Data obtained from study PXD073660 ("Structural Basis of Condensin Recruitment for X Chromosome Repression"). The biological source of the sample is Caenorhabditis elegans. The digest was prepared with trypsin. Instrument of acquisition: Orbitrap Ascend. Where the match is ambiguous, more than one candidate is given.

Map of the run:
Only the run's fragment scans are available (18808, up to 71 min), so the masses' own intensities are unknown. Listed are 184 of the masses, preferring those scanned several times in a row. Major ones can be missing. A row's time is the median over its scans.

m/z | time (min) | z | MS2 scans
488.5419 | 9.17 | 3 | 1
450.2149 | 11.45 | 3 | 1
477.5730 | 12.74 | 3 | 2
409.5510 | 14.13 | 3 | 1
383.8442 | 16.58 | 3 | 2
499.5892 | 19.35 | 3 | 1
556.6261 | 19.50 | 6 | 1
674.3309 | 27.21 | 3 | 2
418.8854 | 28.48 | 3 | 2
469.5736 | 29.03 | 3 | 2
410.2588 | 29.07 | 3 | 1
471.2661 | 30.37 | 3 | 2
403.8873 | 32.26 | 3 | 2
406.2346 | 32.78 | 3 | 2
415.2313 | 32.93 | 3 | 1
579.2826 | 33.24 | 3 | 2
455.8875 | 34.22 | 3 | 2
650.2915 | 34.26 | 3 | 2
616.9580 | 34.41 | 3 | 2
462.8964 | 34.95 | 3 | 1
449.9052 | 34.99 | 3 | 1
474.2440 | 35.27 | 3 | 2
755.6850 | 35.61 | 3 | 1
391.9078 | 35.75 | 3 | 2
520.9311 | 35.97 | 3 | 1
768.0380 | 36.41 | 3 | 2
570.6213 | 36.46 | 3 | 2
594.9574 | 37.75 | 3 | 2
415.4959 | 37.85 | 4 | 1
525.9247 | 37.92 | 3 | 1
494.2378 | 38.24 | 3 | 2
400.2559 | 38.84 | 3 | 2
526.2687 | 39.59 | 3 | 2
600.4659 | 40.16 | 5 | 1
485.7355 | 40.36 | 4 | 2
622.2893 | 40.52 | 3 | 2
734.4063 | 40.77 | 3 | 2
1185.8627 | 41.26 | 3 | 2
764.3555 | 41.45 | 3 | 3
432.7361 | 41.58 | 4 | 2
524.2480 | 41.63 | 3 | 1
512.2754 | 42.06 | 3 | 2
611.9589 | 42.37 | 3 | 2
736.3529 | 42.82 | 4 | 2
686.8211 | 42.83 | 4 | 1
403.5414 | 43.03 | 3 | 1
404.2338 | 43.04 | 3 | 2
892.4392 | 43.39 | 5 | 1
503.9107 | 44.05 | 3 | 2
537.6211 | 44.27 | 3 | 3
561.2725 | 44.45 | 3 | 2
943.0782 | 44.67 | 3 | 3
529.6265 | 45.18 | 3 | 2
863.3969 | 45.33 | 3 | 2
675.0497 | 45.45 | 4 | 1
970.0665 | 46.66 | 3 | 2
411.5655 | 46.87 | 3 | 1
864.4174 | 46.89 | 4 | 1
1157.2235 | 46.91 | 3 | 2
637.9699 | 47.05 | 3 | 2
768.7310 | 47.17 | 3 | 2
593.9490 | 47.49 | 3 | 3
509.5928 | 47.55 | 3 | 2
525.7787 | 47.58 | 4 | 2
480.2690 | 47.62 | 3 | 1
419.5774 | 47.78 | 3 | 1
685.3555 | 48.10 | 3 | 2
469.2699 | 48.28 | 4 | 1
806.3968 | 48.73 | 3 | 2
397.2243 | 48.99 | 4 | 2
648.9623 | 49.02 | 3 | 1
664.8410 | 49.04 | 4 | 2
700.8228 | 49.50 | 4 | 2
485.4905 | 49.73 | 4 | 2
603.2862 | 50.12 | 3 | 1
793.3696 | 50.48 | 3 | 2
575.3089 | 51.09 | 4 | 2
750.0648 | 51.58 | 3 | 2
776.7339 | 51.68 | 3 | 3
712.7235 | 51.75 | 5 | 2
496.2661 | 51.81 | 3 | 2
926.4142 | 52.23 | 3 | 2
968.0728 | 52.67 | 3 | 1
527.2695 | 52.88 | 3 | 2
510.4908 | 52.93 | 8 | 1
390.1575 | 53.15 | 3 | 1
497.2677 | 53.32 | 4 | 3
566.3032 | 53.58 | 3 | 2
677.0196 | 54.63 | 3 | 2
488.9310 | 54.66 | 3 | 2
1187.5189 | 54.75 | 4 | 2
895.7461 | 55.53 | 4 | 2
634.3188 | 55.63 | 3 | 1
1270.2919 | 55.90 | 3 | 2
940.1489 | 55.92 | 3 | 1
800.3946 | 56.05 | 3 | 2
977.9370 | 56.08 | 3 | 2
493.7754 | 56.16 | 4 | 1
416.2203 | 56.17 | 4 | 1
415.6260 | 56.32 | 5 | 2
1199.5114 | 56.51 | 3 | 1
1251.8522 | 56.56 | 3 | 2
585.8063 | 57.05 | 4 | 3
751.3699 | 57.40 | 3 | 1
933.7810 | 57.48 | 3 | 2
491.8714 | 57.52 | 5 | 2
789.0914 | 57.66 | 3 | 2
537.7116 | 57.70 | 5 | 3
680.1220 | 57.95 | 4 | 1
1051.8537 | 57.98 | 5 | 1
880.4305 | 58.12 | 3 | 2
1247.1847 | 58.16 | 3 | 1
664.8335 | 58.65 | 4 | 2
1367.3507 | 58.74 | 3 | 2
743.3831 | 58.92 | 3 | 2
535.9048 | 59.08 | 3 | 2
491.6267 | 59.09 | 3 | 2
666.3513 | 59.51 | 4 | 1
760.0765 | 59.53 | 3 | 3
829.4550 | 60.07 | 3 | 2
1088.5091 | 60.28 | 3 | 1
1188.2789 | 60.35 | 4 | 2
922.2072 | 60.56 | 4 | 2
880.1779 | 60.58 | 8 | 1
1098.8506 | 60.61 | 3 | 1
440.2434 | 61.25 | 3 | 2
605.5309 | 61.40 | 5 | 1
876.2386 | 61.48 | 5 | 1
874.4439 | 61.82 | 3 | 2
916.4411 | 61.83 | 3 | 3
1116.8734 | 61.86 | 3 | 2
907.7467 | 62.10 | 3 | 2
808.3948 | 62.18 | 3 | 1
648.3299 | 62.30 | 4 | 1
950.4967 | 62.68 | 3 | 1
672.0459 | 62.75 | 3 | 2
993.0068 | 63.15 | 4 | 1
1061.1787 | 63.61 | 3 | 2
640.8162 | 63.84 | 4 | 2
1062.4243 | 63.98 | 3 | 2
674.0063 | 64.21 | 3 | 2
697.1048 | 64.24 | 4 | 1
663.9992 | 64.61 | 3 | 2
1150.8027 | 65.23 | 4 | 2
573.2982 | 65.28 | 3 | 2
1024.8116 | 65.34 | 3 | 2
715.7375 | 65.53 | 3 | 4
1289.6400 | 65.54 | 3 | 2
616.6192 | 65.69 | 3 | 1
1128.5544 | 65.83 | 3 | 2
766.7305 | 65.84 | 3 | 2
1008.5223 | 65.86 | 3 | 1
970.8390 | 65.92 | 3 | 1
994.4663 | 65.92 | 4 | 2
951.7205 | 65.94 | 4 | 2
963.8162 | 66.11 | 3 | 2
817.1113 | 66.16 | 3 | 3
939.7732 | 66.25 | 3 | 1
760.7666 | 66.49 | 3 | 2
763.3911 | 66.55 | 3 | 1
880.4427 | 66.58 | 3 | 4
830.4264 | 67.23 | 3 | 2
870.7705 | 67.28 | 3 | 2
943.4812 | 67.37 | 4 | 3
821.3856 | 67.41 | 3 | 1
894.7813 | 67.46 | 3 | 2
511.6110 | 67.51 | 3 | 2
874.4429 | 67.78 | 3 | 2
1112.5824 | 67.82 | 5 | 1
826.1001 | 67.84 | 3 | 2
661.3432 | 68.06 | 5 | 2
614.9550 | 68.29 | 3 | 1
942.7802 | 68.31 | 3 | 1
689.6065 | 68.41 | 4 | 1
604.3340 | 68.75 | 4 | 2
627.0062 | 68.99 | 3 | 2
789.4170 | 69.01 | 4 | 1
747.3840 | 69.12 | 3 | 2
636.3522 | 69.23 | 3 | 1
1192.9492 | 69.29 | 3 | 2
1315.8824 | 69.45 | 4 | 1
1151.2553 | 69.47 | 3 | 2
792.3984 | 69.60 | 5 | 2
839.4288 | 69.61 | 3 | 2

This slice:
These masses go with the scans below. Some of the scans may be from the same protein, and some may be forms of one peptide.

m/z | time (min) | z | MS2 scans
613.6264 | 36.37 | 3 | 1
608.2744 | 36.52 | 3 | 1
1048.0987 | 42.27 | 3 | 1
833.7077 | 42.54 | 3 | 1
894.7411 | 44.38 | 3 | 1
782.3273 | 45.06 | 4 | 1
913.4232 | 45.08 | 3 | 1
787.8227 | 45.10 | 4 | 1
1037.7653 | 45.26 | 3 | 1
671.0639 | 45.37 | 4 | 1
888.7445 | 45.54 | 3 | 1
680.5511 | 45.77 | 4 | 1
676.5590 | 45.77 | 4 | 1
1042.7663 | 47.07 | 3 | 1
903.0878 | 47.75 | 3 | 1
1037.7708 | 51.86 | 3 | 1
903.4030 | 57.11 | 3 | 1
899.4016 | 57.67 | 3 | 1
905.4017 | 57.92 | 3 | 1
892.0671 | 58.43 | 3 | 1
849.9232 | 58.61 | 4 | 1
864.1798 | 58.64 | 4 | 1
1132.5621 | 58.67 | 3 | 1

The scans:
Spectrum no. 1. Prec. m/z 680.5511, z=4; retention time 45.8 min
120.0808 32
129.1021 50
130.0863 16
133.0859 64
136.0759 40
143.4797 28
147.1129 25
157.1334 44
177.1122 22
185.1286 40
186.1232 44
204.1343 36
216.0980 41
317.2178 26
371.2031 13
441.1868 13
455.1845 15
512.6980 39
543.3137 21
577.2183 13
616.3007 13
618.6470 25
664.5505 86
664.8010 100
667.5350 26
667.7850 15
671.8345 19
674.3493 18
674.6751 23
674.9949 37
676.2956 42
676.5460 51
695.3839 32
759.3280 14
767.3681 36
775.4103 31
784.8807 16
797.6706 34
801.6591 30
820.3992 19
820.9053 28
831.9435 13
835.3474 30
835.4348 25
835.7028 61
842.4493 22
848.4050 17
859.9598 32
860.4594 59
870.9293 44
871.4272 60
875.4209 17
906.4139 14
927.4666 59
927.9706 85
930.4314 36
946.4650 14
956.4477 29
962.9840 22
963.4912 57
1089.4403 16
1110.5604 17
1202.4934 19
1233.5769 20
Annotated peaks: none
Rank 1: no reliable match

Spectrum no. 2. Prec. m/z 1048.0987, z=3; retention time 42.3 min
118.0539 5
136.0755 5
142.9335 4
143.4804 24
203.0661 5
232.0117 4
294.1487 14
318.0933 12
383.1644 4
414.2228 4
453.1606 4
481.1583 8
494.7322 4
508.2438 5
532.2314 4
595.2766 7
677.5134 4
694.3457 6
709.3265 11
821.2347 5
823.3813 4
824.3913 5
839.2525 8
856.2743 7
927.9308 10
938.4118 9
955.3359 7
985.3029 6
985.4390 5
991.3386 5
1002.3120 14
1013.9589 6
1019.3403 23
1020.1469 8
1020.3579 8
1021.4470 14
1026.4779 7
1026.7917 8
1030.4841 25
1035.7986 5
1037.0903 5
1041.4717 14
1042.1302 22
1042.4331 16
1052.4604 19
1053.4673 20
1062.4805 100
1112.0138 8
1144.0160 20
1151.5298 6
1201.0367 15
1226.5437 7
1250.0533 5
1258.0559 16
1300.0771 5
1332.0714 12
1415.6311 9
Annotated peaks:
1415.6311 → y12
927.9308 → y16^2
985.4390 → y17^2
1013.9589 → y18^2
1062.4805 → y19^2
1144.0160 → y20^2
1201.0367 → y21^2
1258.0559 → y22^2
203.0661 → b2
318.0933 → b3
481.1583 → b4
856.2743 → b7
1019.3403 → b8
1053.4673 → y19-H2O^2
839.2525 → b7-NH3
1002.3120 → b8-NH3
453.1606 → a4
1042.4331 → p-NH3^3
136.0755 → immonium Y
Rank 1: SDDYM(ox)NNYPGDRPADFTVNDEVSDVM(diox)K 0.35; or other 0.65

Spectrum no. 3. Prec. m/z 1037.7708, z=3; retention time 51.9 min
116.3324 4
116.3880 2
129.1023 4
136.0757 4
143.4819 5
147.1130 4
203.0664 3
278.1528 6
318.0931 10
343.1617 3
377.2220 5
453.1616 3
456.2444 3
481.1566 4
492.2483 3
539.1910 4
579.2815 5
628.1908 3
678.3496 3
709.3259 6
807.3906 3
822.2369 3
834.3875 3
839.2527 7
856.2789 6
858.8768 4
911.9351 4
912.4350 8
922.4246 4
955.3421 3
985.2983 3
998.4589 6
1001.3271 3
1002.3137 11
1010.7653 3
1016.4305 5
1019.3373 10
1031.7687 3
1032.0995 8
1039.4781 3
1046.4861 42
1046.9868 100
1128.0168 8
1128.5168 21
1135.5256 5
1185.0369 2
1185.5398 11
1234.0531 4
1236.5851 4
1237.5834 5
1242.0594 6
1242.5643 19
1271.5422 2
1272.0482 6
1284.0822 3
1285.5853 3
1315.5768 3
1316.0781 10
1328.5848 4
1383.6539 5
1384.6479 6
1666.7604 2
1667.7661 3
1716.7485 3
Annotated peaks:
147.1130 → y1
278.1528 → y2
377.2220 → y3
492.2483 → y4
579.2815 → y5
678.3496 → y6
807.3906 → y7
922.4246 → y8
1135.5256 → y10
1236.5851 → y11
1383.6539 → y12
1666.7604 → y15
911.9351 → y16^2
1046.4861 → y19^2
1128.0168 → y20^2
1185.0369 → y21^2
1242.0594 → y22^2
1315.5768 → y23^2
203.0664 → b2
318.0931 → b3
481.1566 → b4
628.1908 → b5
856.2789 → b7
1019.3373 → b8
129.1023 → y1-H2O
839.2527 → b7-NH3
955.3421 → b8-CH4SO
1001.3271 → b8-H2O
1002.3137 → b8-NH3
453.1616 → a4
1031.7687 → p-NH3^3
539.1910 → YM(ox)NN internal
136.0757 → immonium Y
912.4350 → y16^2 isotope
1032.0995 → p-NH3^3 isotope
1046.9868 → y19^2 isotope
1128.5168 → y20^2 isotope
1185.5398 → y21^2 isotope
1237.5834 → y11 isotope
1242.5643 → y22^2 isotope
1316.0781 → y23^2 isotope
1384.6479 → y12 isotope
1667.7661 → y15 isotope
Rank 1: SDDYM(ox)NNYPGDRPADFTVNDEVSDVMK at M+1 0.90

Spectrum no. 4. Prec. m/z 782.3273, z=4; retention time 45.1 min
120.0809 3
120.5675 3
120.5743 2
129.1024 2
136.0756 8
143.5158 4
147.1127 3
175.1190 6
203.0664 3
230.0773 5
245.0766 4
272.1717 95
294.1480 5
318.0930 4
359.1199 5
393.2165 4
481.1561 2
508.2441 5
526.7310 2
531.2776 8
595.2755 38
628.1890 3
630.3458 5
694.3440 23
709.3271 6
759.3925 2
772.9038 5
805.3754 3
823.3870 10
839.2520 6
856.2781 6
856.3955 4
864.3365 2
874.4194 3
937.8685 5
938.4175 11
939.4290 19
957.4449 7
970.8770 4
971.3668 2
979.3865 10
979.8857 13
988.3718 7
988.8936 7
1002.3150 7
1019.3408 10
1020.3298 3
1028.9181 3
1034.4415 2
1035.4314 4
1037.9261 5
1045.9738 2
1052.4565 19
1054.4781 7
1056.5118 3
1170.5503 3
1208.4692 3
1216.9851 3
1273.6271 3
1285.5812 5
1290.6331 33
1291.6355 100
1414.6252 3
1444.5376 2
Annotated peaks:
147.1127 → y1
294.1480 → y2
393.2165 → y3
508.2441 → y4
595.2755 → y5
694.3440 → y6
823.3870 → y7
938.4175 → y8
1052.4565 → y9
526.7310 → y9^2
1054.4781 → y19^2
203.0664 → b2
318.0930 → b3
481.1561 → b4
628.1890 → b5
856.2781 → b7
1019.3408 → b8
1444.5376 → b12
864.3365 → b15^2
937.8685 → b16^2
1037.9261 → b18^2
1216.9851 → b21^2
129.1024 → y1-H2O
531.2776 → y5-CH4SO
630.3458 → y6-CH4SO
759.3925 → y7-CH4SO
805.3754 → y7-H2O
874.4194 → y8-CH4SO
1034.4415 → y9-H2O
1035.4314 → y9-NH3
1045.9738 → y19-NH3^2
839.2520 → b7-NH3
1002.3150 → b8-NH3
979.3865 → b17-H2O^2
979.8857 → b17-NH3^2
1028.9181 → b18-H2O^2
1208.4692 → b21-NH3^2
359.1199 → NDE internal
120.0809 → immonium F
136.0756 → immonium Y
Rank 1: SDDYM(ox)NNYPGDRPADFTVNDEVSDVM(ox)K 0.99

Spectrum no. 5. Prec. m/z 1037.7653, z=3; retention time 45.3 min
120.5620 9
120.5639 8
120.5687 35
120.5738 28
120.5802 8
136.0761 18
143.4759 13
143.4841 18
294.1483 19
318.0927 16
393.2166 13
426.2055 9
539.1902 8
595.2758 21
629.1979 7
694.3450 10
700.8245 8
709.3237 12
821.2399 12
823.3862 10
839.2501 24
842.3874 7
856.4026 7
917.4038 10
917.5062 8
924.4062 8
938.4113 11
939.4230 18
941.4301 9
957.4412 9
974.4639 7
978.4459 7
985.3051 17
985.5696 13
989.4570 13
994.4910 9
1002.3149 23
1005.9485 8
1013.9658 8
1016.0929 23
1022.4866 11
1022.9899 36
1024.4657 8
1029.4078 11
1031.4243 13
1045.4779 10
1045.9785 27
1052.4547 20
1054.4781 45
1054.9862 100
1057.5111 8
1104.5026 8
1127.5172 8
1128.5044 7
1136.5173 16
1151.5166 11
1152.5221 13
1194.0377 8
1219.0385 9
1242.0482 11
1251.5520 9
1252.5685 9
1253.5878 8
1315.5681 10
Annotated peaks:
294.1483 → y2
393.2166 → y3
595.2758 → y5
694.3450 → y6
823.3862 → y7
938.4113 → y8
1052.4547 → y9
1151.5166 → y10
1252.5685 → y11
1005.9485 → y18^2
1054.4781 → y19^2
318.0927 → b3
1022.4866 → y19-CH4SO^2
1045.4779 → y19-H2O^2
1045.9785 → y19-NH3^2
1242.0482 → y22-NH3^2
426.2055 → PGDR internal
136.0761 → immonium Y
1054.9862 → y19^2 isotope
1152.5221 → y10 isotope
Rank 1: SDDYMN(deam)NYPGDRPADFTVNDEVSDVM(ox)K 0.20; or SDDYMNN(deam)YPGDRPADFTVNDEVSDVM(ox)K 0.15; or other 0.65
Same sequence; the site is what is uncertain.

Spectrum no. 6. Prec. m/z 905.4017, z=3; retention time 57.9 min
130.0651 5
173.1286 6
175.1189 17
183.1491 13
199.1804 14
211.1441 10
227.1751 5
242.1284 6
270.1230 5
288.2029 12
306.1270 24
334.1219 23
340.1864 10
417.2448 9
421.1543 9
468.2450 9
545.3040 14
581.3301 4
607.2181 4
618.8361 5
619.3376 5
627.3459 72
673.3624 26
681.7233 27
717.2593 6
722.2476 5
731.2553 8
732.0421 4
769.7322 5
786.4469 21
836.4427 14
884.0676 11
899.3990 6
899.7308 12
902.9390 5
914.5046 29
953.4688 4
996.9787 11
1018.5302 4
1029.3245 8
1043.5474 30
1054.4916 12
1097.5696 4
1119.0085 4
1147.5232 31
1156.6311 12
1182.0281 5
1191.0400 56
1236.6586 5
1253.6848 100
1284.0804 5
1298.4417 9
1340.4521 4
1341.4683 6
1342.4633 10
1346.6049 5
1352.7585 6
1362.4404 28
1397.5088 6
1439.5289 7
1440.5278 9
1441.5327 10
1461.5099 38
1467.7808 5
Annotated peaks:
175.1189 → y1
288.2029 → y2
417.2448 → y3
545.3040 → y4
673.3624 → y5
786.4469 → y6
914.5046 → y7
1043.5474 → y8
1156.6311 → y9
1253.6848 → y10
627.3459 → y10^2
1352.7585 → y11
1467.7808 → y12
902.9390 → y15^2
953.4688 → y16^2
996.9787 → y17^2
1054.4916 → y18^2
1119.0085 → y19^2
1147.5232 → y20^2
1191.0400 → y21^2
1284.0804 → y22^2
334.1219 → b2
421.1543 → b3
607.2181 → b5
722.2476 → b6
1362.4404 → b12
1461.5099 → b13
1236.6586 → y10-NH3
618.8361 → y10-NH3^2
1182.0281 → y21-H2O^2
270.1230 → b2-CH4SO
1298.4417 → b12-CH4SO
1397.5088 → b13-CH4SO
306.1270 → a2
884.0676 → p-CH4SO^3
899.3990 → p-H2O^3
899.7308 → p-NH3^3
183.1491 → PL-CO internal
211.1441 → PL internal
340.1864 → PLE internal
468.2450 → PLEQ internal
581.3301 → PLEQI internal
619.3376 → y10-NH3^2 isotope
Rank 1: M(ox)WSGEDSTAEDDVPLEQIQQEIR with a sodium ion in place of a proton (+21.982 Da); the site is not settled 0.80; or MW(ox)SGEDSTAEDDVPLEQIQQEIR plus a sodium ion in place of a proton (+21.982 Da), site not determined 0.10
Same sequence; the site is what is uncertain.

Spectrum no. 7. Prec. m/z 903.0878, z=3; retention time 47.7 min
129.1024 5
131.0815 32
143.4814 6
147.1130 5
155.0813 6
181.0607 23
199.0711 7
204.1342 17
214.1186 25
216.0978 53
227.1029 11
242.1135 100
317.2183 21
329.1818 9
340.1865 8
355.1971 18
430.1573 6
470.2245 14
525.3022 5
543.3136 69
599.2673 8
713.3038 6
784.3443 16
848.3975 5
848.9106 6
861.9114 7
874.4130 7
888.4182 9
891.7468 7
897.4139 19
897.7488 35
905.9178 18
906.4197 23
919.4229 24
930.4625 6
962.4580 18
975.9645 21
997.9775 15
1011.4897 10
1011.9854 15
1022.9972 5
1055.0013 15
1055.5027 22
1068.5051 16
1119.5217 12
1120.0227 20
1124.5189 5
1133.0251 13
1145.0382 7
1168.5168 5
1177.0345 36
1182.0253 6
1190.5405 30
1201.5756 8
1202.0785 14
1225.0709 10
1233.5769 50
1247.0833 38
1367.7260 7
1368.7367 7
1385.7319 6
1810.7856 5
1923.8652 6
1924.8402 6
Annotated peaks:
147.1130 → y1
204.1342 → y2
317.2183 → y3
543.3136 → y5
848.3975 → y14^2
905.9178 → y15^2
962.4580 → y16^2
997.9775 → y17^2
1055.0013 → y18^2
1119.5217 → y19^2
1177.0345 → y20^2
1233.5769 → y21^2
242.1135 → b2
355.1971 → b3
470.2245 → b4
599.2673 → b5
713.3038 → b6
784.3443 → b7
129.1024 → y1-H2O
525.3022 → y5-H2O
930.4625 → y16-CH4SO^2
1022.9972 → y18-CH4SO^2
1145.0382 → y20-CH4SO^2
1168.5168 → y20-NH3^2
1201.5756 → y21-CH4SO^2
1225.0709 → y21-NH3^2
214.1186 → a2
227.1029 → PE internal
340.1865 → PEI internal
430.1573 → DENA internal
906.4197 → y15^2 isotope
1055.5027 → y18^2 isotope
1120.0227 → y19^2 isotope
1202.0785 → y21-CH4SO^2 isotope
Rank 1: (+26)-SQLDENAIDEQESYRNM(ox)VPEIGK 0.75; or other 0.25

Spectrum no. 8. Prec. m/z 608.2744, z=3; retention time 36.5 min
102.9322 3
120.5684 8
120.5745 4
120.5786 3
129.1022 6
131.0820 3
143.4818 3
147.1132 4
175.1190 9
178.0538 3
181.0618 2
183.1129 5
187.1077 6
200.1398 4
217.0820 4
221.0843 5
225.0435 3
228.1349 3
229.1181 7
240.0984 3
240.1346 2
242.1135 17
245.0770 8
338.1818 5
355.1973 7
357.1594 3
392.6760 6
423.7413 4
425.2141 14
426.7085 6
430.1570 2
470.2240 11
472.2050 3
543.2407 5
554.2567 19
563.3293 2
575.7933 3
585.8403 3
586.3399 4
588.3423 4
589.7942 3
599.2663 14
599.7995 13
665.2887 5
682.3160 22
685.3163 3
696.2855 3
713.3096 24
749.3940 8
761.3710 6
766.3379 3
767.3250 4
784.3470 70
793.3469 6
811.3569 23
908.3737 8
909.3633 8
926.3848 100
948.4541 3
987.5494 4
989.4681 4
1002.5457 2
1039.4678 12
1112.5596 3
Annotated peaks:
175.1190 → y1
338.1818 → y2
425.2141 → y3
554.2567 → y4
682.3160 → y5
811.3569 → y6
926.3848 → y7
1039.4678 → y8
242.1135 → b2
355.1973 → b3
470.2240 → b4
599.2663 → b5
713.3096 → b6
784.3470 → b7
665.2887 → y5-NH3
793.3469 → y6-H2O
908.3737 → y7-H2O
909.3633 → y7-NH3
696.2855 → b6-NH3
766.3379 → b7-H2O
767.3250 → b7-NH3
685.3163 → a6
217.0820 → ES internal
229.1181 → LD internal
245.0770 → DE internal
430.1570 → DENA internal
472.2050 → LDEN internal
Rank 1: (+26)-SQLDENAIDEQESYR 0.85; or other 0.15

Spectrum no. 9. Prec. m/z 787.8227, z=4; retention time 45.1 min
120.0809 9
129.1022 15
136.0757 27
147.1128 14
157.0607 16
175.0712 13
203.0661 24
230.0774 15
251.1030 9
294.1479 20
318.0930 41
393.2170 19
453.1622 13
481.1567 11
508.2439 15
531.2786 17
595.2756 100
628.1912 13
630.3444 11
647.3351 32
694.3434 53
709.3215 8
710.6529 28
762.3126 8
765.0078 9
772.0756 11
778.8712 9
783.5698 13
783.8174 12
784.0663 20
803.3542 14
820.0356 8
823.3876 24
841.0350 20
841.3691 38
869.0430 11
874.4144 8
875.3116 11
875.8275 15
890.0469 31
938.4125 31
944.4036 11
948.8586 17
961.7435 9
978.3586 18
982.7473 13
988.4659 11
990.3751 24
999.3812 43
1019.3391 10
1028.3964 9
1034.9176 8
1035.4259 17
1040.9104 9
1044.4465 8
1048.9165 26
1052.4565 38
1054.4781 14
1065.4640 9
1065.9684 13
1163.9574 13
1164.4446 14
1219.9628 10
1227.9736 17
Compared with scan 4, the neutral mass is about 21.98 Da heavier. Recurring here: that scan's y2, y3, y4, y5, y6, y7, y8 and y9. Moved by the same mass, divided by the ion's charge: that scan's b15^2 to 875.3116, b18^2 to 1048.9165, b21^2 to 1227.9736.
Annotated peaks:
147.1128 → y1
294.1479 → y2
393.2170 → y3
508.2439 → y4
595.2756 → y5
694.3434 → y6
823.3876 → y7
938.4125 → y8
1052.4565 → y9
890.0469 → y23^3
944.4036 → y24^3
982.7473 → y25^3
203.0661 → b2
318.0930 → b3
481.1567 → b4
875.3116 → b15^2
999.3812 → b17^2
1048.9165 → b18^2
1227.9736 → b21^2
129.1022 → y1-H2O
531.2786 → y5-CH4SO
630.3444 → y6-CH4SO
874.4144 → y8-CH4SO
1035.4259 → y9-NH3
990.3751 → b17-H2O^2
175.0712 → a2
453.1622 → a4
783.5698 → p-NH3^4
230.0774 → ND internal
120.0809 → immonium F
136.0757 → immonium Y
783.8174 → p-NH3^4 isotope
784.0663 → p-NH3^4 2nd isotope
Rank 1: SDDYMNNYPGDRPADFTVNDEVSDVM(ox)K with a potassium ion in place of a proton (+37.956 Da) (unlocalised) 0.90

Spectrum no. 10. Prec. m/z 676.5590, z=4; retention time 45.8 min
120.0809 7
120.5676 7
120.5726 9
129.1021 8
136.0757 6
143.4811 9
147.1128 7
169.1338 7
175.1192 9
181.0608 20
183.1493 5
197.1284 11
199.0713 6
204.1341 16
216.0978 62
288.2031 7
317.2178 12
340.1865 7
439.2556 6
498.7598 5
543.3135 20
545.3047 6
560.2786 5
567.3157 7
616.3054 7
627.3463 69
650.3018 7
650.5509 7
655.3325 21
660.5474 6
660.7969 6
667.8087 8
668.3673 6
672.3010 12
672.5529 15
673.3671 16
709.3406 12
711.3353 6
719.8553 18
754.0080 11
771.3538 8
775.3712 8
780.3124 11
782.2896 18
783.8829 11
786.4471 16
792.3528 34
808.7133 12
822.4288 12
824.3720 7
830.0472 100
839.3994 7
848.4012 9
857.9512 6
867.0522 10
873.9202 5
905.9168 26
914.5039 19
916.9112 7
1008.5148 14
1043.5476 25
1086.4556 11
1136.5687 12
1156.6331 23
Annotated peaks:
147.1128 → y1
204.1341 → y2
317.2178 → y3
543.3135 → y5
655.3325 → y11^2
719.8553 → y12^2
783.8829 → y13^2
848.4012 → y14^2
916.9112 → y15^2
754.0080 → y19^3
792.3528 → y20^3
830.0472 → y21^3
216.0978 → b2
129.1021 → y1-H2O
711.3353 → y12-NH3^2
775.3712 → y13-NH3^2
839.3994 → y14-H2O^2
199.0713 → b2-NH3
672.3010 → p-NH3^4
169.1338 → VP-CO internal
197.1284 → VP internal
340.1865 → PEI internal
439.2556 → VPEI internal
136.0757 → immonium Y
672.5529 → p-NH3^4 isotope
Rank 1: SQLDENAIDEQESYRNM(ox)VPEIGK and a sodium ion in place of a proton (+21.982 Da), position not fixed by the fragments 0.90

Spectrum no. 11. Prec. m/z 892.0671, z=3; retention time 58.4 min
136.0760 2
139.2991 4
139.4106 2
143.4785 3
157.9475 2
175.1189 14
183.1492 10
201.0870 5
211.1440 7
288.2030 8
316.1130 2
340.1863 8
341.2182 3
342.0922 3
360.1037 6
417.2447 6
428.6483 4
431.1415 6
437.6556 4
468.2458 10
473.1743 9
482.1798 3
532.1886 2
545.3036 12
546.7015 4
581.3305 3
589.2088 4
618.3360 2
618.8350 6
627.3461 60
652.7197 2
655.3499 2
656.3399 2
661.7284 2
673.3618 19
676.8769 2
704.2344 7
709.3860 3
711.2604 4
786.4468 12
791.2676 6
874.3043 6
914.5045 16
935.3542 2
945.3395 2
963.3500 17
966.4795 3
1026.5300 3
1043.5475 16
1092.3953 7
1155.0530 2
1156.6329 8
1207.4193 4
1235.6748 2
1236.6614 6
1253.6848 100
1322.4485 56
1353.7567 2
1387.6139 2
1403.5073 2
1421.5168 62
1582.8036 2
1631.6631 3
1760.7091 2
Annotated peaks:
175.1189 → y1
288.2030 → y2
417.2447 → y3
545.3036 → y4
673.3618 → y5
786.4468 → y6
914.5045 → y7
1043.5475 → y8
1156.6329 → y9
1253.6848 → y10
627.3461 → y10^2
676.8769 → y11^2
1582.8036 → y13
589.2088 → b5
704.2344 → b6
791.2676 → b7
963.3500 → b9
1092.3953 → b10
1207.4193 → b11
1322.4485 → b12
1421.5168 → b13
1631.6631 → b15
1760.7091 → b16
655.3499 → y5-H2O
656.3399 → y5-NH3
1026.5300 → y8-NH3
1235.6748 → y10-H2O
1236.6614 → y10-NH3
618.3360 → y10-H2O^2
618.8350 → y10-NH3^2
316.1130 → b2-H2O
874.3043 → b8-H2O
945.3395 → b9-H2O
1403.5073 → b13-H2O
935.3542 → a9
183.1492 → PL-CO internal
201.0870 → AE internal
211.1440 → PL internal
340.1863 → PLE internal
342.0922 → EDD-H2O internal
360.1037 → EDD internal
431.1415 → AEDD internal
468.2458 → PLEQ internal
581.3305 → PLEQI internal
709.3860 → PLEQIQ internal
Rank 1: M(ox)WS(-h2o)GEDSTAEDDVPLEQIQQEIR 0.30; or M(ox)WSGE(-h2o)DSTAEDDVPLEQIQQEIR 0.20; or M(ox)WSGED(-h2o)STAEDDVPLEQIQQEIR 0.20; or M(ox)WSGEDS(-h2o)TAEDDVPLEQIQQEIR 0.05; or other 0.25
Same sequence; the site is what is uncertain.

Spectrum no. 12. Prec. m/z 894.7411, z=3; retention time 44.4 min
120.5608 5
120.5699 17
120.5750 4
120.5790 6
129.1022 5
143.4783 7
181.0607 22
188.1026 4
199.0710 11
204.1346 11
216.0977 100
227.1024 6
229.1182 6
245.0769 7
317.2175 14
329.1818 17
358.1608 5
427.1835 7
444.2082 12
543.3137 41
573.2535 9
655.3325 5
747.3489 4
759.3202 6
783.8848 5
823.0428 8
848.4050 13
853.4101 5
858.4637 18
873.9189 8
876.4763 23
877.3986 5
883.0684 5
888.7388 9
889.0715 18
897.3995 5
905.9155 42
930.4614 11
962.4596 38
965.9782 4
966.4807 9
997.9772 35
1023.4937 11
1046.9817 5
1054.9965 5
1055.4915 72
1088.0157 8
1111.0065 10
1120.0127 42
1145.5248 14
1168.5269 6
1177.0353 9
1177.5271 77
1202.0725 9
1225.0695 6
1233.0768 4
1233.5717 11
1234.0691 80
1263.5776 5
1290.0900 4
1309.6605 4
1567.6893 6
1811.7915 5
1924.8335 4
Against scan 10, this peptide measures about 21.01 Da lighter. Shared peaks include scan 10's b2, y2, y3, y5, y11^2, y13^2 and y14^2. Shifted by that mass, divided by the ion's charge: scan 10's y21^3 to 823.0428.
Annotated peaks:
204.1346 → y2
317.2175 → y3
543.3137 → y5
1309.6605 → y11
655.3325 → y11^2
783.8848 → y13^2
848.4050 → y14^2
905.9155 → y15^2
962.4596 → y16^2
997.9772 → y17^2
1055.4915 → y18^2
1120.0127 → y19^2
1177.5271 → y20^2
1234.0691 → y21^2
823.0428 → y21^3
216.0977 → b2
329.1818 → b3
444.2082 → b4
573.2535 → b5
759.3202 → b7
129.1022 → y1-H2O
873.9189 → y15-CH4SO^2
897.3995 → y15-NH3^2
930.4614 → y16-CH4SO^2
965.9782 → y17-CH4SO^2
1023.4937 → y18-CH4SO^2
1046.9817 → y18-NH3^2
1088.0157 → y19-CH4SO^2
1111.0065 → y19-H2O^2
1145.5248 → y20-CH4SO^2
1168.5269 → y20-H2O^2
1202.0725 → y21-CH4SO^2
1225.0695 → y21-H2O^2
199.0710 → b2-NH3
427.1835 → b4-NH3
188.1026 → a2
888.7388 → p-H2O^3
889.0715 → p-NH3^3
227.1024 → PE internal
229.1182 → LD internal
245.0769 → DE internal
358.1608 → LDE internal
966.4807 → y17-CH4SO^2 isotope
Rank 1: SQLDEN(deam)AIDEQESYRNM(ox)VPEIGK 0.99

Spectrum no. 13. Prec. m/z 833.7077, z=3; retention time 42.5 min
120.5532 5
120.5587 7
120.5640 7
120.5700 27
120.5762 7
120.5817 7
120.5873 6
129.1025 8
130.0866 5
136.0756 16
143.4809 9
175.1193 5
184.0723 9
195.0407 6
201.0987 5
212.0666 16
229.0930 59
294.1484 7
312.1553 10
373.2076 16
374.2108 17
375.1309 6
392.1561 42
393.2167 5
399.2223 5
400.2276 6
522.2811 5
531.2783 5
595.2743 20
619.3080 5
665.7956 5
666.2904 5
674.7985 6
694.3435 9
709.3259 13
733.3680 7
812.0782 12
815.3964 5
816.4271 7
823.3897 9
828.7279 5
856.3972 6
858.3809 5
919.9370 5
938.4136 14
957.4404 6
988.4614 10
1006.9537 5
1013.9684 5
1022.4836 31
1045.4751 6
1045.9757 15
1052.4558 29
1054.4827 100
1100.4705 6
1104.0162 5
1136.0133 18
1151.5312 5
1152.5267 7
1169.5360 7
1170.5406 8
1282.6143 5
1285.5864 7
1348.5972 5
Compared with scan 4, this peptide measures about 627.18 Da lighter. Recurring here: scan 4's y2, y3, y5, y6, y7, y8, y9 and y19^2. Shifted by that mass: that scan's b7 to 229.0930 (b2 here), b8 to 392.1561 (b3 here).
Annotated peaks:
294.1484 → y2
393.2167 → y3
595.2743 → y5
694.3435 → y6
823.3897 → y7
938.4136 → y8
1052.4558 → y9
1151.5312 → y10
919.9370 → y16^2
1054.4827 → y19^2
1136.0133 → y20^2
229.0930 → b2
392.1561 → b3
1100.4705 → b10
1348.5972 → b12
674.7985 → b12^2
129.1025 → y1-H2O
130.0866 → y1-NH3
531.2783 → y5-CH4SO
988.4614 → y9-CH4SO
1022.4836 → y19-CH4SO^2
1045.4751 → y19-H2O^2
1045.9757 → y19-NH3^2
1104.0162 → y20-CH4SO^2
212.0666 → b2-NH3
375.1309 → b3-NH3
665.7956 → b12-H2O^2
666.2904 → b12-NH3^2
201.0987 → a2
136.0756 → immonium Y
1152.5267 → y10 isotope
Rank 1: NNYPGDRPADFTVNDEVSDVM(ox)K 0.99

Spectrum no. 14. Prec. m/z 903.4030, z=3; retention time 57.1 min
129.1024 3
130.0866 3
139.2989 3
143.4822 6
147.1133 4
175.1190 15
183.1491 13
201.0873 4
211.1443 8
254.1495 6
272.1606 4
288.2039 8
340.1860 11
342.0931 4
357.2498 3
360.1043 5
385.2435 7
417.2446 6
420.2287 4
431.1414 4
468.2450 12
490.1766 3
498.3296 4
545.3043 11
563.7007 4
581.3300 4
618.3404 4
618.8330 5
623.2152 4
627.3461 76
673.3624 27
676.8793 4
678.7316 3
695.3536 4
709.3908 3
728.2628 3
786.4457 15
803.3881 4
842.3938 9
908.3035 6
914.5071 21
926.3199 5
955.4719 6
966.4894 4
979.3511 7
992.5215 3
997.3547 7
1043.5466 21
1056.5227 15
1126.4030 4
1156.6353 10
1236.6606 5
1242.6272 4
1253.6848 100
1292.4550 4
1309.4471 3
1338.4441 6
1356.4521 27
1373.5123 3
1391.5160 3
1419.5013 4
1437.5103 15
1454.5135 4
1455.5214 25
Annotated peaks:
175.1190 → y1
288.2039 → y2
417.2446 → y3
545.3043 → y4
673.3624 → y5
786.4457 → y6
914.5071 → y7
1043.5466 → y8
1156.6353 → y9
1253.6848 → y10
627.3461 → y10^2
676.8793 → y11^2
623.2152 → b5
926.3199 → b8
997.3547 → b9
1126.4030 → b10
1356.4521 → b12
1455.5214 → b13
1236.6606 → y10-NH3
618.3404 → y10-H2O^2
618.8330 → y10-NH3^2
908.3035 → b8-H2O
979.3511 → b9-H2O
1338.4441 → b12-H2O
1437.5103 → b13-H2O
183.1491 → PL-CO internal
201.0873 → AE internal
211.1443 → PL internal
340.1860 → PLE internal
342.0931 → EDD-H2O internal
360.1043 → EDD internal
431.1414 → AEDD internal
468.2450 → PLEQ internal
581.3300 → PLEQI internal
709.3908 → PLEQIQ internal
Rank 1: M(diox)WSGEDSTAEDDVPLEQIQQEIR 0.75; or MW(diox)SGEDSTAEDDVPLEQIQQEIR 0.15
Same sequence; the site is what is uncertain.

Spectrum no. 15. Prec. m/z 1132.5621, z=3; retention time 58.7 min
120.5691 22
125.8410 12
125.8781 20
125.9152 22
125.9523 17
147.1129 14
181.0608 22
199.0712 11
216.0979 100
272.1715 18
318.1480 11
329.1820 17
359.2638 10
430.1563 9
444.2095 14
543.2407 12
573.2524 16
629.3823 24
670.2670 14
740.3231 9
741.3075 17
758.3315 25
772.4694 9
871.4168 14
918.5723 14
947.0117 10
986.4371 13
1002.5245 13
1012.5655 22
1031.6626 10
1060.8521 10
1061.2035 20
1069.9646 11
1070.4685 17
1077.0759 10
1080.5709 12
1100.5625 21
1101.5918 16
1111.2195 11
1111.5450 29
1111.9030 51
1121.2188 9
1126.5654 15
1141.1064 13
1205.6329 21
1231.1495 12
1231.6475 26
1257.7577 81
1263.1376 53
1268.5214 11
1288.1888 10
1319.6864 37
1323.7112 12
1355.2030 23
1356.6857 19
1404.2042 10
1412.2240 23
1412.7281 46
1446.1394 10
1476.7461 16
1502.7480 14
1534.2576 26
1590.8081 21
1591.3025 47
Compared with scan 10, the neutral mass is about 692.46 Da heavier. Recurring here: that scan's b2 and y1. Moved by the same mass, divided by the ion's charge: scan 10's y15^2 to 1263.1376 (y21^2 here).
Annotated peaks:
147.1129 → y1
359.2638 → y3
918.5723 → y8
1031.6626 → y9
1257.7577 → y11
629.3823 → y11^2
1077.0759 → y18^2
1141.1064 → y19^2
1205.6329 → y20^2
1263.1376 → y21^2
1319.6864 → y22^2
1355.2030 → y23^2
1412.2240 → y24^2
1476.7461 → y25^2
1534.2576 → y26^2
1590.8081 → y27^2
216.0979 → b2
329.1820 → b3
444.2095 → b4
573.2524 → b5
758.3315 → b7
871.4168 → b8
986.4371 → b9
1069.9646 → b18^2
1231.1495 → y21-CH4SO^2
199.0712 → b2-NH3
670.2670 → b6-NH3
740.3231 → b7-H2O
741.3075 → b7-NH3
1126.5654 → p-H2O^3
430.1563 → DENA internal
1070.4685 → b18^2 isotope
1231.6475 → y21-CH4SO^2 isotope
1412.7281 → y24^2 isotope
1591.3025 → y27^2 isotope
Rank 1: SQLDENAIDEQESYRNM(ox)VPEIGKNLFLVK 0.99

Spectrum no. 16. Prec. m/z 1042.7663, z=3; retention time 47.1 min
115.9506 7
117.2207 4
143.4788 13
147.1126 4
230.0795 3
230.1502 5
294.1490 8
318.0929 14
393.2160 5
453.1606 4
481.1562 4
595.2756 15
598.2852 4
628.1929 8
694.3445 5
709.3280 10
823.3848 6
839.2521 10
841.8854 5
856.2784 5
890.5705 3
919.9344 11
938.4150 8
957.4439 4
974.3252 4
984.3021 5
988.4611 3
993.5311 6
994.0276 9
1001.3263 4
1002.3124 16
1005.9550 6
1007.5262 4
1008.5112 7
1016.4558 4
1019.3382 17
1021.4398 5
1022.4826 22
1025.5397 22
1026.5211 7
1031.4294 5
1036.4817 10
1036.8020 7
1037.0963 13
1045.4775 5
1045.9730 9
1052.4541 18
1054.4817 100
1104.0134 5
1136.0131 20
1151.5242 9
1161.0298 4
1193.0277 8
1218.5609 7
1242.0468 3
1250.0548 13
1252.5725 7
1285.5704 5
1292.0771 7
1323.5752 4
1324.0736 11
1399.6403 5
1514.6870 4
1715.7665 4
The same neutral mass as scan 4, at another charge, but 2 min later. The peaks in common include scan 4's y2, y3, y5, y6, y7, y8, y9 and y19^2.
Annotated peaks:
147.1126 → y1
294.1490 → y2
393.2160 → y3
595.2756 → y5
694.3445 → y6
823.3848 → y7
938.4150 → y8
1052.4541 → y9
1151.5242 → y10
1252.5725 → y11
1399.6403 → y12
841.8854 → y15^2
919.9344 → y16^2
1005.9550 → y18^2
1054.4817 → y19^2
1136.0131 → y20^2
1193.0277 → y21^2
1250.0548 → y22^2
1323.5752 → y23^2
318.0929 → b3
481.1562 → b4
628.1929 → b5
856.2784 → b7
1019.3382 → b8
230.1502 → y2-CH4SO
988.4611 → y9-CH4SO
1022.4826 → y19-CH4SO^2
1045.4775 → y19-H2O^2
1045.9730 → y19-NH3^2
1104.0134 → y20-CH4SO^2
1161.0298 → y21-CH4SO^2
839.2521 → b7-NH3
1001.3263 → b8-H2O
1002.3124 → b8-NH3
453.1606 → a4
1021.4398 → p-CH4SO^3
1037.0963 → p-NH3^3
1324.0736 → y23^2 isotope
Rank 1: SDDYM(ox)NNYPGDRPADFTVNDEVSDVM(ox)K 0.99

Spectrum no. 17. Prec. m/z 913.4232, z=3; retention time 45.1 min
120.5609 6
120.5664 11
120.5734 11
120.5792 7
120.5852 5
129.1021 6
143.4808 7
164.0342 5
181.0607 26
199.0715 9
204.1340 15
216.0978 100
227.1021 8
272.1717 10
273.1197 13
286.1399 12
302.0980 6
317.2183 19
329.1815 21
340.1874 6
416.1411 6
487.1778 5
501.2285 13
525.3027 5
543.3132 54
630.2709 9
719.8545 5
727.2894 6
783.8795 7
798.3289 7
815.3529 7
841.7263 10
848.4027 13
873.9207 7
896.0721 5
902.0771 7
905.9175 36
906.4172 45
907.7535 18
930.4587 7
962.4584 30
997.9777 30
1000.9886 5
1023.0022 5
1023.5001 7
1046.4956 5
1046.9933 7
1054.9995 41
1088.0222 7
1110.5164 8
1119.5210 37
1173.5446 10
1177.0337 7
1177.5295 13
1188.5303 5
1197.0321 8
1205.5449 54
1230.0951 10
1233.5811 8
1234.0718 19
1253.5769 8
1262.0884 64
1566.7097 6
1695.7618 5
Compared with scan 10, this peptide measures about 35.04 Da heavier. The peaks in common include that scan's b2, y2, y3, y5, y12^2, y13^2 and y14^2. Shifted by that mass, divided by the ion's charge: that scan's y21^3 to 841.7263.
Annotated peaks:
204.1340 → y2
317.2183 → y3
543.3132 → y5
719.8545 → y12^2
783.8795 → y13^2
848.4027 → y14^2
905.9175 → y15^2
962.4584 → y16^2
997.9777 → y17^2
1054.9995 → y18^2
1119.5210 → y19^2
1205.5449 → y20^2
1262.0884 → y21^2
841.7263 → y21^3
216.0978 → b2
329.1815 → b3
501.2285 → b4
630.2709 → b5
815.3529 → b7
129.1021 → y1-H2O
525.3027 → y5-H2O
873.9207 → y15-CH4SO^2
930.4587 → y16-CH4SO^2
1023.0022 → y18-CH4SO^2
1046.4956 → y18-NH3^2
1110.5164 → y19-H2O^2
1173.5446 → y20-CH4SO^2
1197.0321 → y20-NH3^2
1230.0951 → y21-CH4SO^2
1253.5769 → y21-NH3^2
199.0715 → b2-NH3
727.2894 → b6-NH3
798.3289 → b7-NH3
907.7535 → p-NH3^3
227.1021 → PE internal
286.1399 → LD(cam) internal
302.0980 → D(cam)E internal
340.1874 → PEI internal
416.1411 → D(cam)EN internal
487.1778 → D(cam)ENA internal
906.4172 → y15^2 isotope
1023.5001 → y18-CH4SO^2 isotope
1046.9933 → y18-NH3^2 isotope
Rank 1: SQLD(cam)ENAIDEQESYRNM(ox)VPEIGK 0.90

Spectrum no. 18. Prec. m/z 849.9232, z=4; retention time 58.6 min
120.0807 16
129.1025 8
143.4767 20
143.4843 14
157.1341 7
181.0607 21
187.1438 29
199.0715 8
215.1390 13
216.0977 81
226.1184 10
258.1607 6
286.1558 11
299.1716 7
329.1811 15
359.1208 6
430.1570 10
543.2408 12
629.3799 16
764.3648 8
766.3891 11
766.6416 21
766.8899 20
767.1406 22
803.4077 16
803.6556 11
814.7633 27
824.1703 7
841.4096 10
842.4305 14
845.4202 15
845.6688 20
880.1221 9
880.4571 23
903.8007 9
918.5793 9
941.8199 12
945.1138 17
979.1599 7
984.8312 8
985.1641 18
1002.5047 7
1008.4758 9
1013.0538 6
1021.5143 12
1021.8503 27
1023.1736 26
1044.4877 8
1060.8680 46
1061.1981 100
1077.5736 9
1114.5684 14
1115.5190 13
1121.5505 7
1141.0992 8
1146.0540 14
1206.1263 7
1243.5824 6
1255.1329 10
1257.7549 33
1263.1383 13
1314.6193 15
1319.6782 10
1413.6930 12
Annotated peaks:
918.5793 → y8
1257.7549 → y11
629.3799 → y11^2
1141.0992 → y19^2
1263.1383 → y21^2
842.4305 → y21^3
1319.6782 → y22^2
880.1221 → y22^3
903.8007 → y23^3
941.8199 → y24^3
984.8312 → y25^3
1023.1736 → y26^3
1060.8680 → y27^3
216.0977 → b2
329.1811 → b3
129.1025 → y1-H2O
199.0715 → b2-NH3
845.4202 → p-NH3^4
299.1716 → NAI internal
359.1208 → DEN internal
430.1570 → DENA internal
120.0807 → immonium F
845.6688 → p-NH3^4 isotope
880.4571 → y22^3 isotope
985.1641 → y25^3 isotope
1061.1981 → y27^3 isotope
Rank 1: SQLDENAIDEQESYRNM(ox)VPEIGKNLFLVK at M+1 0.45; or SQLDEN(deam)AIDEQESYRNM(ox)VPEIGKNLFLVK 0.35; or SQLDENAIDEQESYRN(deam)M(ox)VPEIGKNLFLVK 0.10
Either deamidation, or the instrument picked a heavier isotope.

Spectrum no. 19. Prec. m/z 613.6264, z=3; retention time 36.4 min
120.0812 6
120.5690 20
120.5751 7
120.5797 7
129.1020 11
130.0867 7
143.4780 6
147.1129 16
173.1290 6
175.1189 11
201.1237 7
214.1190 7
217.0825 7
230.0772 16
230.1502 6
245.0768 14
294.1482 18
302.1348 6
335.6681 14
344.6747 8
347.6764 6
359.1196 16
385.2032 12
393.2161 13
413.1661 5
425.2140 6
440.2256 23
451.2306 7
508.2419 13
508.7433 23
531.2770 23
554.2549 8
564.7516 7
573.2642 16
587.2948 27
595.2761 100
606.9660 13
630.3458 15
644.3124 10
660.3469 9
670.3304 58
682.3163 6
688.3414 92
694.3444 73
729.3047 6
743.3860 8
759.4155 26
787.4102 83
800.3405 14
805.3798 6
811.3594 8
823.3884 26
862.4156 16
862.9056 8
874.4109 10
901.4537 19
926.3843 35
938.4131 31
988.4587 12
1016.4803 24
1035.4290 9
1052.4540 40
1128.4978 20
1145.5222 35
Relative to scan 13, this peptide measures about 660.24 Da lighter. Recurring here: that scan's y2, y3, y5, y6, y7, y8 and y9. Moved by the same mass, divided by the ion's charge: that scan's b10 to 440.2256 (b4 here), b12 to 688.3414 (b6 here), b12^2 to 344.6747 (b6^2 here).
Annotated peaks:
147.1129 → y1
294.1482 → y2
393.2161 → y3
508.2419 → y4
595.2761 → y5
694.3444 → y6
347.6764 → y6^2
823.3884 → y7
938.4131 → y8
1052.4540 → y9
440.2256 → b4
587.2948 → b5
688.3414 → b6
344.6747 → b6^2
787.4102 → b7
901.4537 → b8
451.2306 → b8^2
1016.4803 → b9
508.7433 → b9^2
1145.5222 → b10
573.2642 → b10^2
129.1020 → y1-H2O
130.0867 → y1-NH3
230.1502 → y2-CH4SO
531.2770 → y5-CH4SO
630.3458 → y6-CH4SO
805.3798 → y7-H2O
874.4109 → y8-CH4SO
988.4587 → y9-CH4SO
1035.4290 → y9-NH3
670.3304 → b6-H2O
335.6681 → b6-H2O^2
385.2032 → b7-H2O^2
1128.4978 → b10-NH3
564.7516 → b10-NH3^2
660.3469 → a6
759.4155 → a7
173.1290 → TV-CO internal
201.1237 → TV internal
214.1190 → VN internal
217.0825 → DE-CO internal
230.0772 → ND internal
245.0768 → DE internal
302.1348 → VSD internal
359.1196 → NDE internal
120.0812 → immonium F
Rank 1: RPADFTVNDEVSDVM(ox)K 0.99

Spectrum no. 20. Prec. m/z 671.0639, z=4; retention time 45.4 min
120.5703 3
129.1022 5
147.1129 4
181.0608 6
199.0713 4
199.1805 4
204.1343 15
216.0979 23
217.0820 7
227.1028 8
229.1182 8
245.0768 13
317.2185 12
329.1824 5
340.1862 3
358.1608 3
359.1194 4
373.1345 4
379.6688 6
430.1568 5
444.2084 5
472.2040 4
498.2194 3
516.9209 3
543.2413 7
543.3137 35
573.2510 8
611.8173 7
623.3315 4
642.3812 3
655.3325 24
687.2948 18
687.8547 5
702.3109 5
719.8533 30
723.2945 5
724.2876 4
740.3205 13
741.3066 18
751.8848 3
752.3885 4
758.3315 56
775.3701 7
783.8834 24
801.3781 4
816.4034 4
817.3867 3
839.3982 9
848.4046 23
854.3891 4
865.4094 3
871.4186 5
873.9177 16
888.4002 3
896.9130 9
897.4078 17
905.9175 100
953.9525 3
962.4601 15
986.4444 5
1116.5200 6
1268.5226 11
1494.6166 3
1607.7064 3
Compared with scan 17, this peptide measures about 57.02 Da lighter. Recurring here: scan 17's y2, y3, y5, y12^2, y13^2, y14^2, y15^2 and y16^2. Moved by the same mass: scan 17's b4 to 444.2084, b5 to 573.2510, b7 to 758.3315.
Annotated peaks:
147.1129 → y1
204.1343 → y2
317.2185 → y3
543.3137 → y5
642.3812 → y6
611.8173 → y10^2
655.3325 → y11^2
719.8533 → y12^2
783.8834 → y13^2
848.4046 → y14^2
905.9175 → y15^2
962.4601 → y16^2
865.4094 → y22^3
216.0979 → b2
329.1824 → b3
444.2084 → b4
573.2510 → b5
687.2948 → b6
758.3315 → b7
871.4186 → b8
986.4444 → b9
129.1022 → y1-H2O
623.3315 → y11-CH4SO^2
687.8547 → y12-CH4SO^2
751.8848 → y13-CH4SO^2
775.3701 → y13-NH3^2
816.4034 → y14-CH4SO^2
839.3982 → y14-H2O^2
873.9177 → y15-CH4SO^2
896.9130 → y15-H2O^2
897.4078 → y15-NH3^2
953.9525 → y16-NH3^2
199.0713 → b2-NH3
740.3205 → b7-H2O
741.3066 → b7-NH3
854.3891 → b8-NH3
217.0820 → ES internal
227.1028 → PE internal
229.1182 → LD internal
245.0768 → DE internal
340.1862 → PEI internal
358.1608 → LDE internal
359.1194 → DEN internal
373.1345 → DEQ internal
430.1568 → DENA internal
472.2040 → LDEN internal
752.3885 → y13-CH4SO^2 isotope
Rank 1: SQLDENAIDEQESYRNM(ox)VPEIGK 0.99

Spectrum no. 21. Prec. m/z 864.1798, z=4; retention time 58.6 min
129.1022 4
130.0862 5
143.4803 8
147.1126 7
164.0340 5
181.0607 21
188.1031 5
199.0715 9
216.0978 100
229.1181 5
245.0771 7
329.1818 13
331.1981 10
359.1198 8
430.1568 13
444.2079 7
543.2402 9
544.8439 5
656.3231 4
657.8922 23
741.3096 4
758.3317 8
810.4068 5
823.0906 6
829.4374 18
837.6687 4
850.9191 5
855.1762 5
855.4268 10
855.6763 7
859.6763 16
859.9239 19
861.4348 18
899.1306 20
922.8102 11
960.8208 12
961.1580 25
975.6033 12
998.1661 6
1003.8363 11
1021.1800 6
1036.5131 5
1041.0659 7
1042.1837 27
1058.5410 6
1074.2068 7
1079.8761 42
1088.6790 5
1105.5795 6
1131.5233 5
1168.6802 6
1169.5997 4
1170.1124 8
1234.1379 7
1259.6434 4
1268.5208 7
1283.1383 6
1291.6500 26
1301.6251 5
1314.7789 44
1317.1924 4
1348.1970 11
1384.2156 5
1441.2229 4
Annotated peaks:
147.1126 → y1
1170.1124 → y19^2
1441.2229 → y24^2
961.1580 → y24^3
810.4068 → y27^4
216.0978 → b2
329.1818 → b3
444.2079 → b4
758.3317 → b7
129.1022 → y1-H2O
130.0862 → y1-NH3
1283.1383 → y21-H2O^2
199.0715 → b2-NH3
741.3096 → b7-NH3
188.1031 → a2
859.6763 → p-H2O^4
859.9239 → p-NH3^4
359.1198 → DEN internal
430.1568 → DENA internal
Rank 1: SQLDENAIDEQESYRNM(ox)VPEIGK(cm)NLFLVK 0.30; or other 0.70

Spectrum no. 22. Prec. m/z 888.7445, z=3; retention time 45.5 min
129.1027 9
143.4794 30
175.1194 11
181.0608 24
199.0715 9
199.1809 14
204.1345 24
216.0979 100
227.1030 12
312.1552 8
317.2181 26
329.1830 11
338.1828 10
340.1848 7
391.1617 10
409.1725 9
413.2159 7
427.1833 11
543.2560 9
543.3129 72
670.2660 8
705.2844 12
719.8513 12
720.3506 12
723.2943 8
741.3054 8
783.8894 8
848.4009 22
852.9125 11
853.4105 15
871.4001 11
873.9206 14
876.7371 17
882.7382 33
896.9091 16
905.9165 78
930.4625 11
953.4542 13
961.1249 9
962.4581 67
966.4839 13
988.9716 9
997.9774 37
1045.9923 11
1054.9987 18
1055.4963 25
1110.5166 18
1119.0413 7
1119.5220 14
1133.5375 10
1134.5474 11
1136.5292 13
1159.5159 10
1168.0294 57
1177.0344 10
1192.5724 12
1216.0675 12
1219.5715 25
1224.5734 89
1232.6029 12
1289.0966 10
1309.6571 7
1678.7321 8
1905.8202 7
Annotated peaks:
204.1345 → y2
317.2181 → y3
543.3129 → y5
1309.6571 → y11
719.8513 → y12^2
783.8894 → y13^2
848.4009 → y14^2
905.9165 → y15^2
962.4581 → y16^2
997.9774 → y17^2
1054.9987 → y18^2
1119.5220 → y19^2
1177.0344 → y20^2
1289.0966 → y22^2
199.0715 → b2
312.1552 → b3
427.1833 → b4
670.2660 → b6
741.3054 → b7
129.1027 → y1-H2O
873.9206 → y15-CH4SO^2
896.9091 → y15-H2O^2
930.4625 → y16-CH4SO^2
953.4542 → y16-H2O^2
988.9716 → y17-H2O^2
1045.9923 → y18-H2O^2
1110.5166 → y19-H2O^2
1168.0294 → y20-H2O^2
1224.5734 → y21-H2O^2
181.0608 → b2-H2O
409.1725 → b4-H2O
723.2943 → b7-H2O
882.7382 → p-H2O^3
227.1030 → PE internal
340.1848 → PEI internal
720.3506 → y12^2 isotope
1055.4963 → y18^2 isotope
Rank 1: SQ(-nh3)LDENAIDEQESYRNM(ox)VPEIGK 0.45; or other 0.55

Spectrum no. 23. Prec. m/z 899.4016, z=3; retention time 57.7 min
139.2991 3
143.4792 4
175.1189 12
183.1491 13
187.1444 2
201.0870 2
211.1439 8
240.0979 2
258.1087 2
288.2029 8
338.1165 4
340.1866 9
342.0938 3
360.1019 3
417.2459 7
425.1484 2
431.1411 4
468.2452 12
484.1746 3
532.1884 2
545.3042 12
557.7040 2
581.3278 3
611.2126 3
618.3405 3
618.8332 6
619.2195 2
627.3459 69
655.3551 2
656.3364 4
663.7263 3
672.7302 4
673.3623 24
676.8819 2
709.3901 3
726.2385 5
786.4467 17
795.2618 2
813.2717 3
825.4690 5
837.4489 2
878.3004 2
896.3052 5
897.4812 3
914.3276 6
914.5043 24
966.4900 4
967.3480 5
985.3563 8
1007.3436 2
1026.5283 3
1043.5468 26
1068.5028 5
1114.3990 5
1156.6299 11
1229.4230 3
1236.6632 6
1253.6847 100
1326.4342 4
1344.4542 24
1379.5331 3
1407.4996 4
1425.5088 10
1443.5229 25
Annotated peaks:
175.1189 → y1
288.2029 → y2
417.2459 → y3
545.3042 → y4
673.3623 → y5
786.4467 → y6
914.5043 → y7
1043.5468 → y8
1156.6299 → y9
1253.6847 → y10
627.3459 → y10^2
676.8819 → y11^2
338.1165 → b2
425.1484 → b3
611.2126 → b5
726.2385 → b6
813.2717 → b7
914.3276 → b8
985.3563 → b9
1114.3990 → b10
1229.4230 → b11
1344.4542 → b12
1443.5229 → b13
655.3551 → y5-H2O
656.3364 → y5-NH3
897.4812 → y7-NH3
1026.5283 → y8-NH3
1236.6632 → y10-NH3
618.3405 → y10-H2O^2
618.8332 → y10-NH3^2
795.2618 → b7-H2O
896.3052 → b8-H2O
967.3480 → b9-H2O
1326.4342 → b12-H2O
1425.5088 → b13-H2O
183.1491 → PL-CO internal
201.0870 → AE internal
211.1439 → PL internal
240.0979 → EQ-H2O internal
258.1087 → EQ internal
340.1866 → PLE internal
342.0938 → EDD-H2O internal
360.1019 → EDD internal
431.1411 → AEDD internal
468.2452 → PLEQ internal
581.3278 → PLEQI internal
709.3901 → PLEQIQ internal
Rank 1: M(ox)W(kyn)SGEDSTAEDDVPLEQIQQEIR 0.90

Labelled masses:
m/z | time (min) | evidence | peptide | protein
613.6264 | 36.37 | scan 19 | RPADFTVNDEVSDVM(ox)K | dpy-26
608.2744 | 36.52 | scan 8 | (+26)-SQLDENAIDEQESYR | dpy-26
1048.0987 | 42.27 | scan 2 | SDDYM(ox)NNYPGDRPADFTVNDEVSDVM(diox)K (only a guess) | dpy-26, if the peptide is right
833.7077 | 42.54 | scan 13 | NNYPGDRPADFTVNDEVSDVM(ox)K | dpy-26
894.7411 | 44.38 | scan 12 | SQLDEN(deam)AIDEQESYRNM(ox)VPEIGK | dpy-26
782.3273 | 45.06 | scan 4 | SDDYM(ox)NNYPGDRPADFTVNDEVSDVM(ox)K | dpy-26
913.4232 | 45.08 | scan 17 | SQLD(cam)ENAIDEQESYRNM(ox)VPEIGK | dpy-26
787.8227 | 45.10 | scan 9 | SDDYMNNYPGDRPADFTVNDEVSDVM(ox)K plus a potassium ion in place of a proton (+37.956 Da), site not determined | dpy-26
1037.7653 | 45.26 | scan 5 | SDDYMN(deam)NYPGDRPADFTVNDEVSDVM(ox)K (only a guess) | dpy-26, if the peptide is right
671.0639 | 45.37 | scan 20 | SQLDENAIDEQESYRNM(ox)VPEIGK | dpy-26
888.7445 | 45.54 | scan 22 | SQ(-nh3)LDENAIDEQESYRNM(ox)VPEIGK (only a guess) | dpy-26, if the peptide is right
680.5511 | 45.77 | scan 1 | not assigned | -
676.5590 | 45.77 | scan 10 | SQLDENAIDEQESYRNM(ox)VPEIGK with a sodium ion in place of a proton (+21.982 Da); the site is not settled | dpy-26
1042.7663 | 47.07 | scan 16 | SDDYM(ox)NNYPGDRPADFTVNDEVSDVM(ox)K | dpy-26
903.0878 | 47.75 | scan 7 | (+26)-SQLDENAIDEQESYRNM(ox)VPEIGK (uncertain) | dpy-26, if the peptide is right
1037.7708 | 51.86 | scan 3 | SDDYM(ox)NNYPGDRPADFTVNDEVSDVMK at M+1 | dpy-26
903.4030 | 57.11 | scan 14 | M(diox)WSGEDSTAEDDVPLEQIQQEIR (site uncertain) | dpy-26
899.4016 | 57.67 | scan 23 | M(ox)W(kyn)SGEDSTAEDDVPLEQIQQEIR | dpy-26
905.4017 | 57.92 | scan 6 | M(ox)WSGEDSTAEDDVPLEQIQQEIR and a sodium ion in place of a proton (+21.982 Da), position not fixed by the fragments (site uncertain) | dpy-26
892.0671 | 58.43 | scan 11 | M(ox)WS(-h2o)GEDSTAEDDVPLEQIQQEIR (only a guess) | dpy-26, if the peptide is right
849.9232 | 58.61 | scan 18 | SQLDENAIDEQESYRNM(ox)VPEIGKNLFLVK at M+1 (uncertain) | dpy-26
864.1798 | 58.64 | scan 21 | SQLDENAIDEQESYRNM(ox)VPEIGK(cm)NLFLVK (only a guess) | dpy-26, if the peptide is right
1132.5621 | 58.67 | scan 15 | SQLDENAIDEQESYRNM(ox)VPEIGKNLFLVK | dpy-26

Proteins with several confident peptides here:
- Scans 3, 4, 6, 8, 9, 10, 12, 13, 14, 15, 16, 17, 18, 19, 20 and 23: 7 peptides of Condensin complex subunit dpy-26 (dpy-26, G5EGE9). These scans cover residues 554-632 of its 1263 residues. Scans 2, 5, 7, 11, 21 and 22 may belong here too.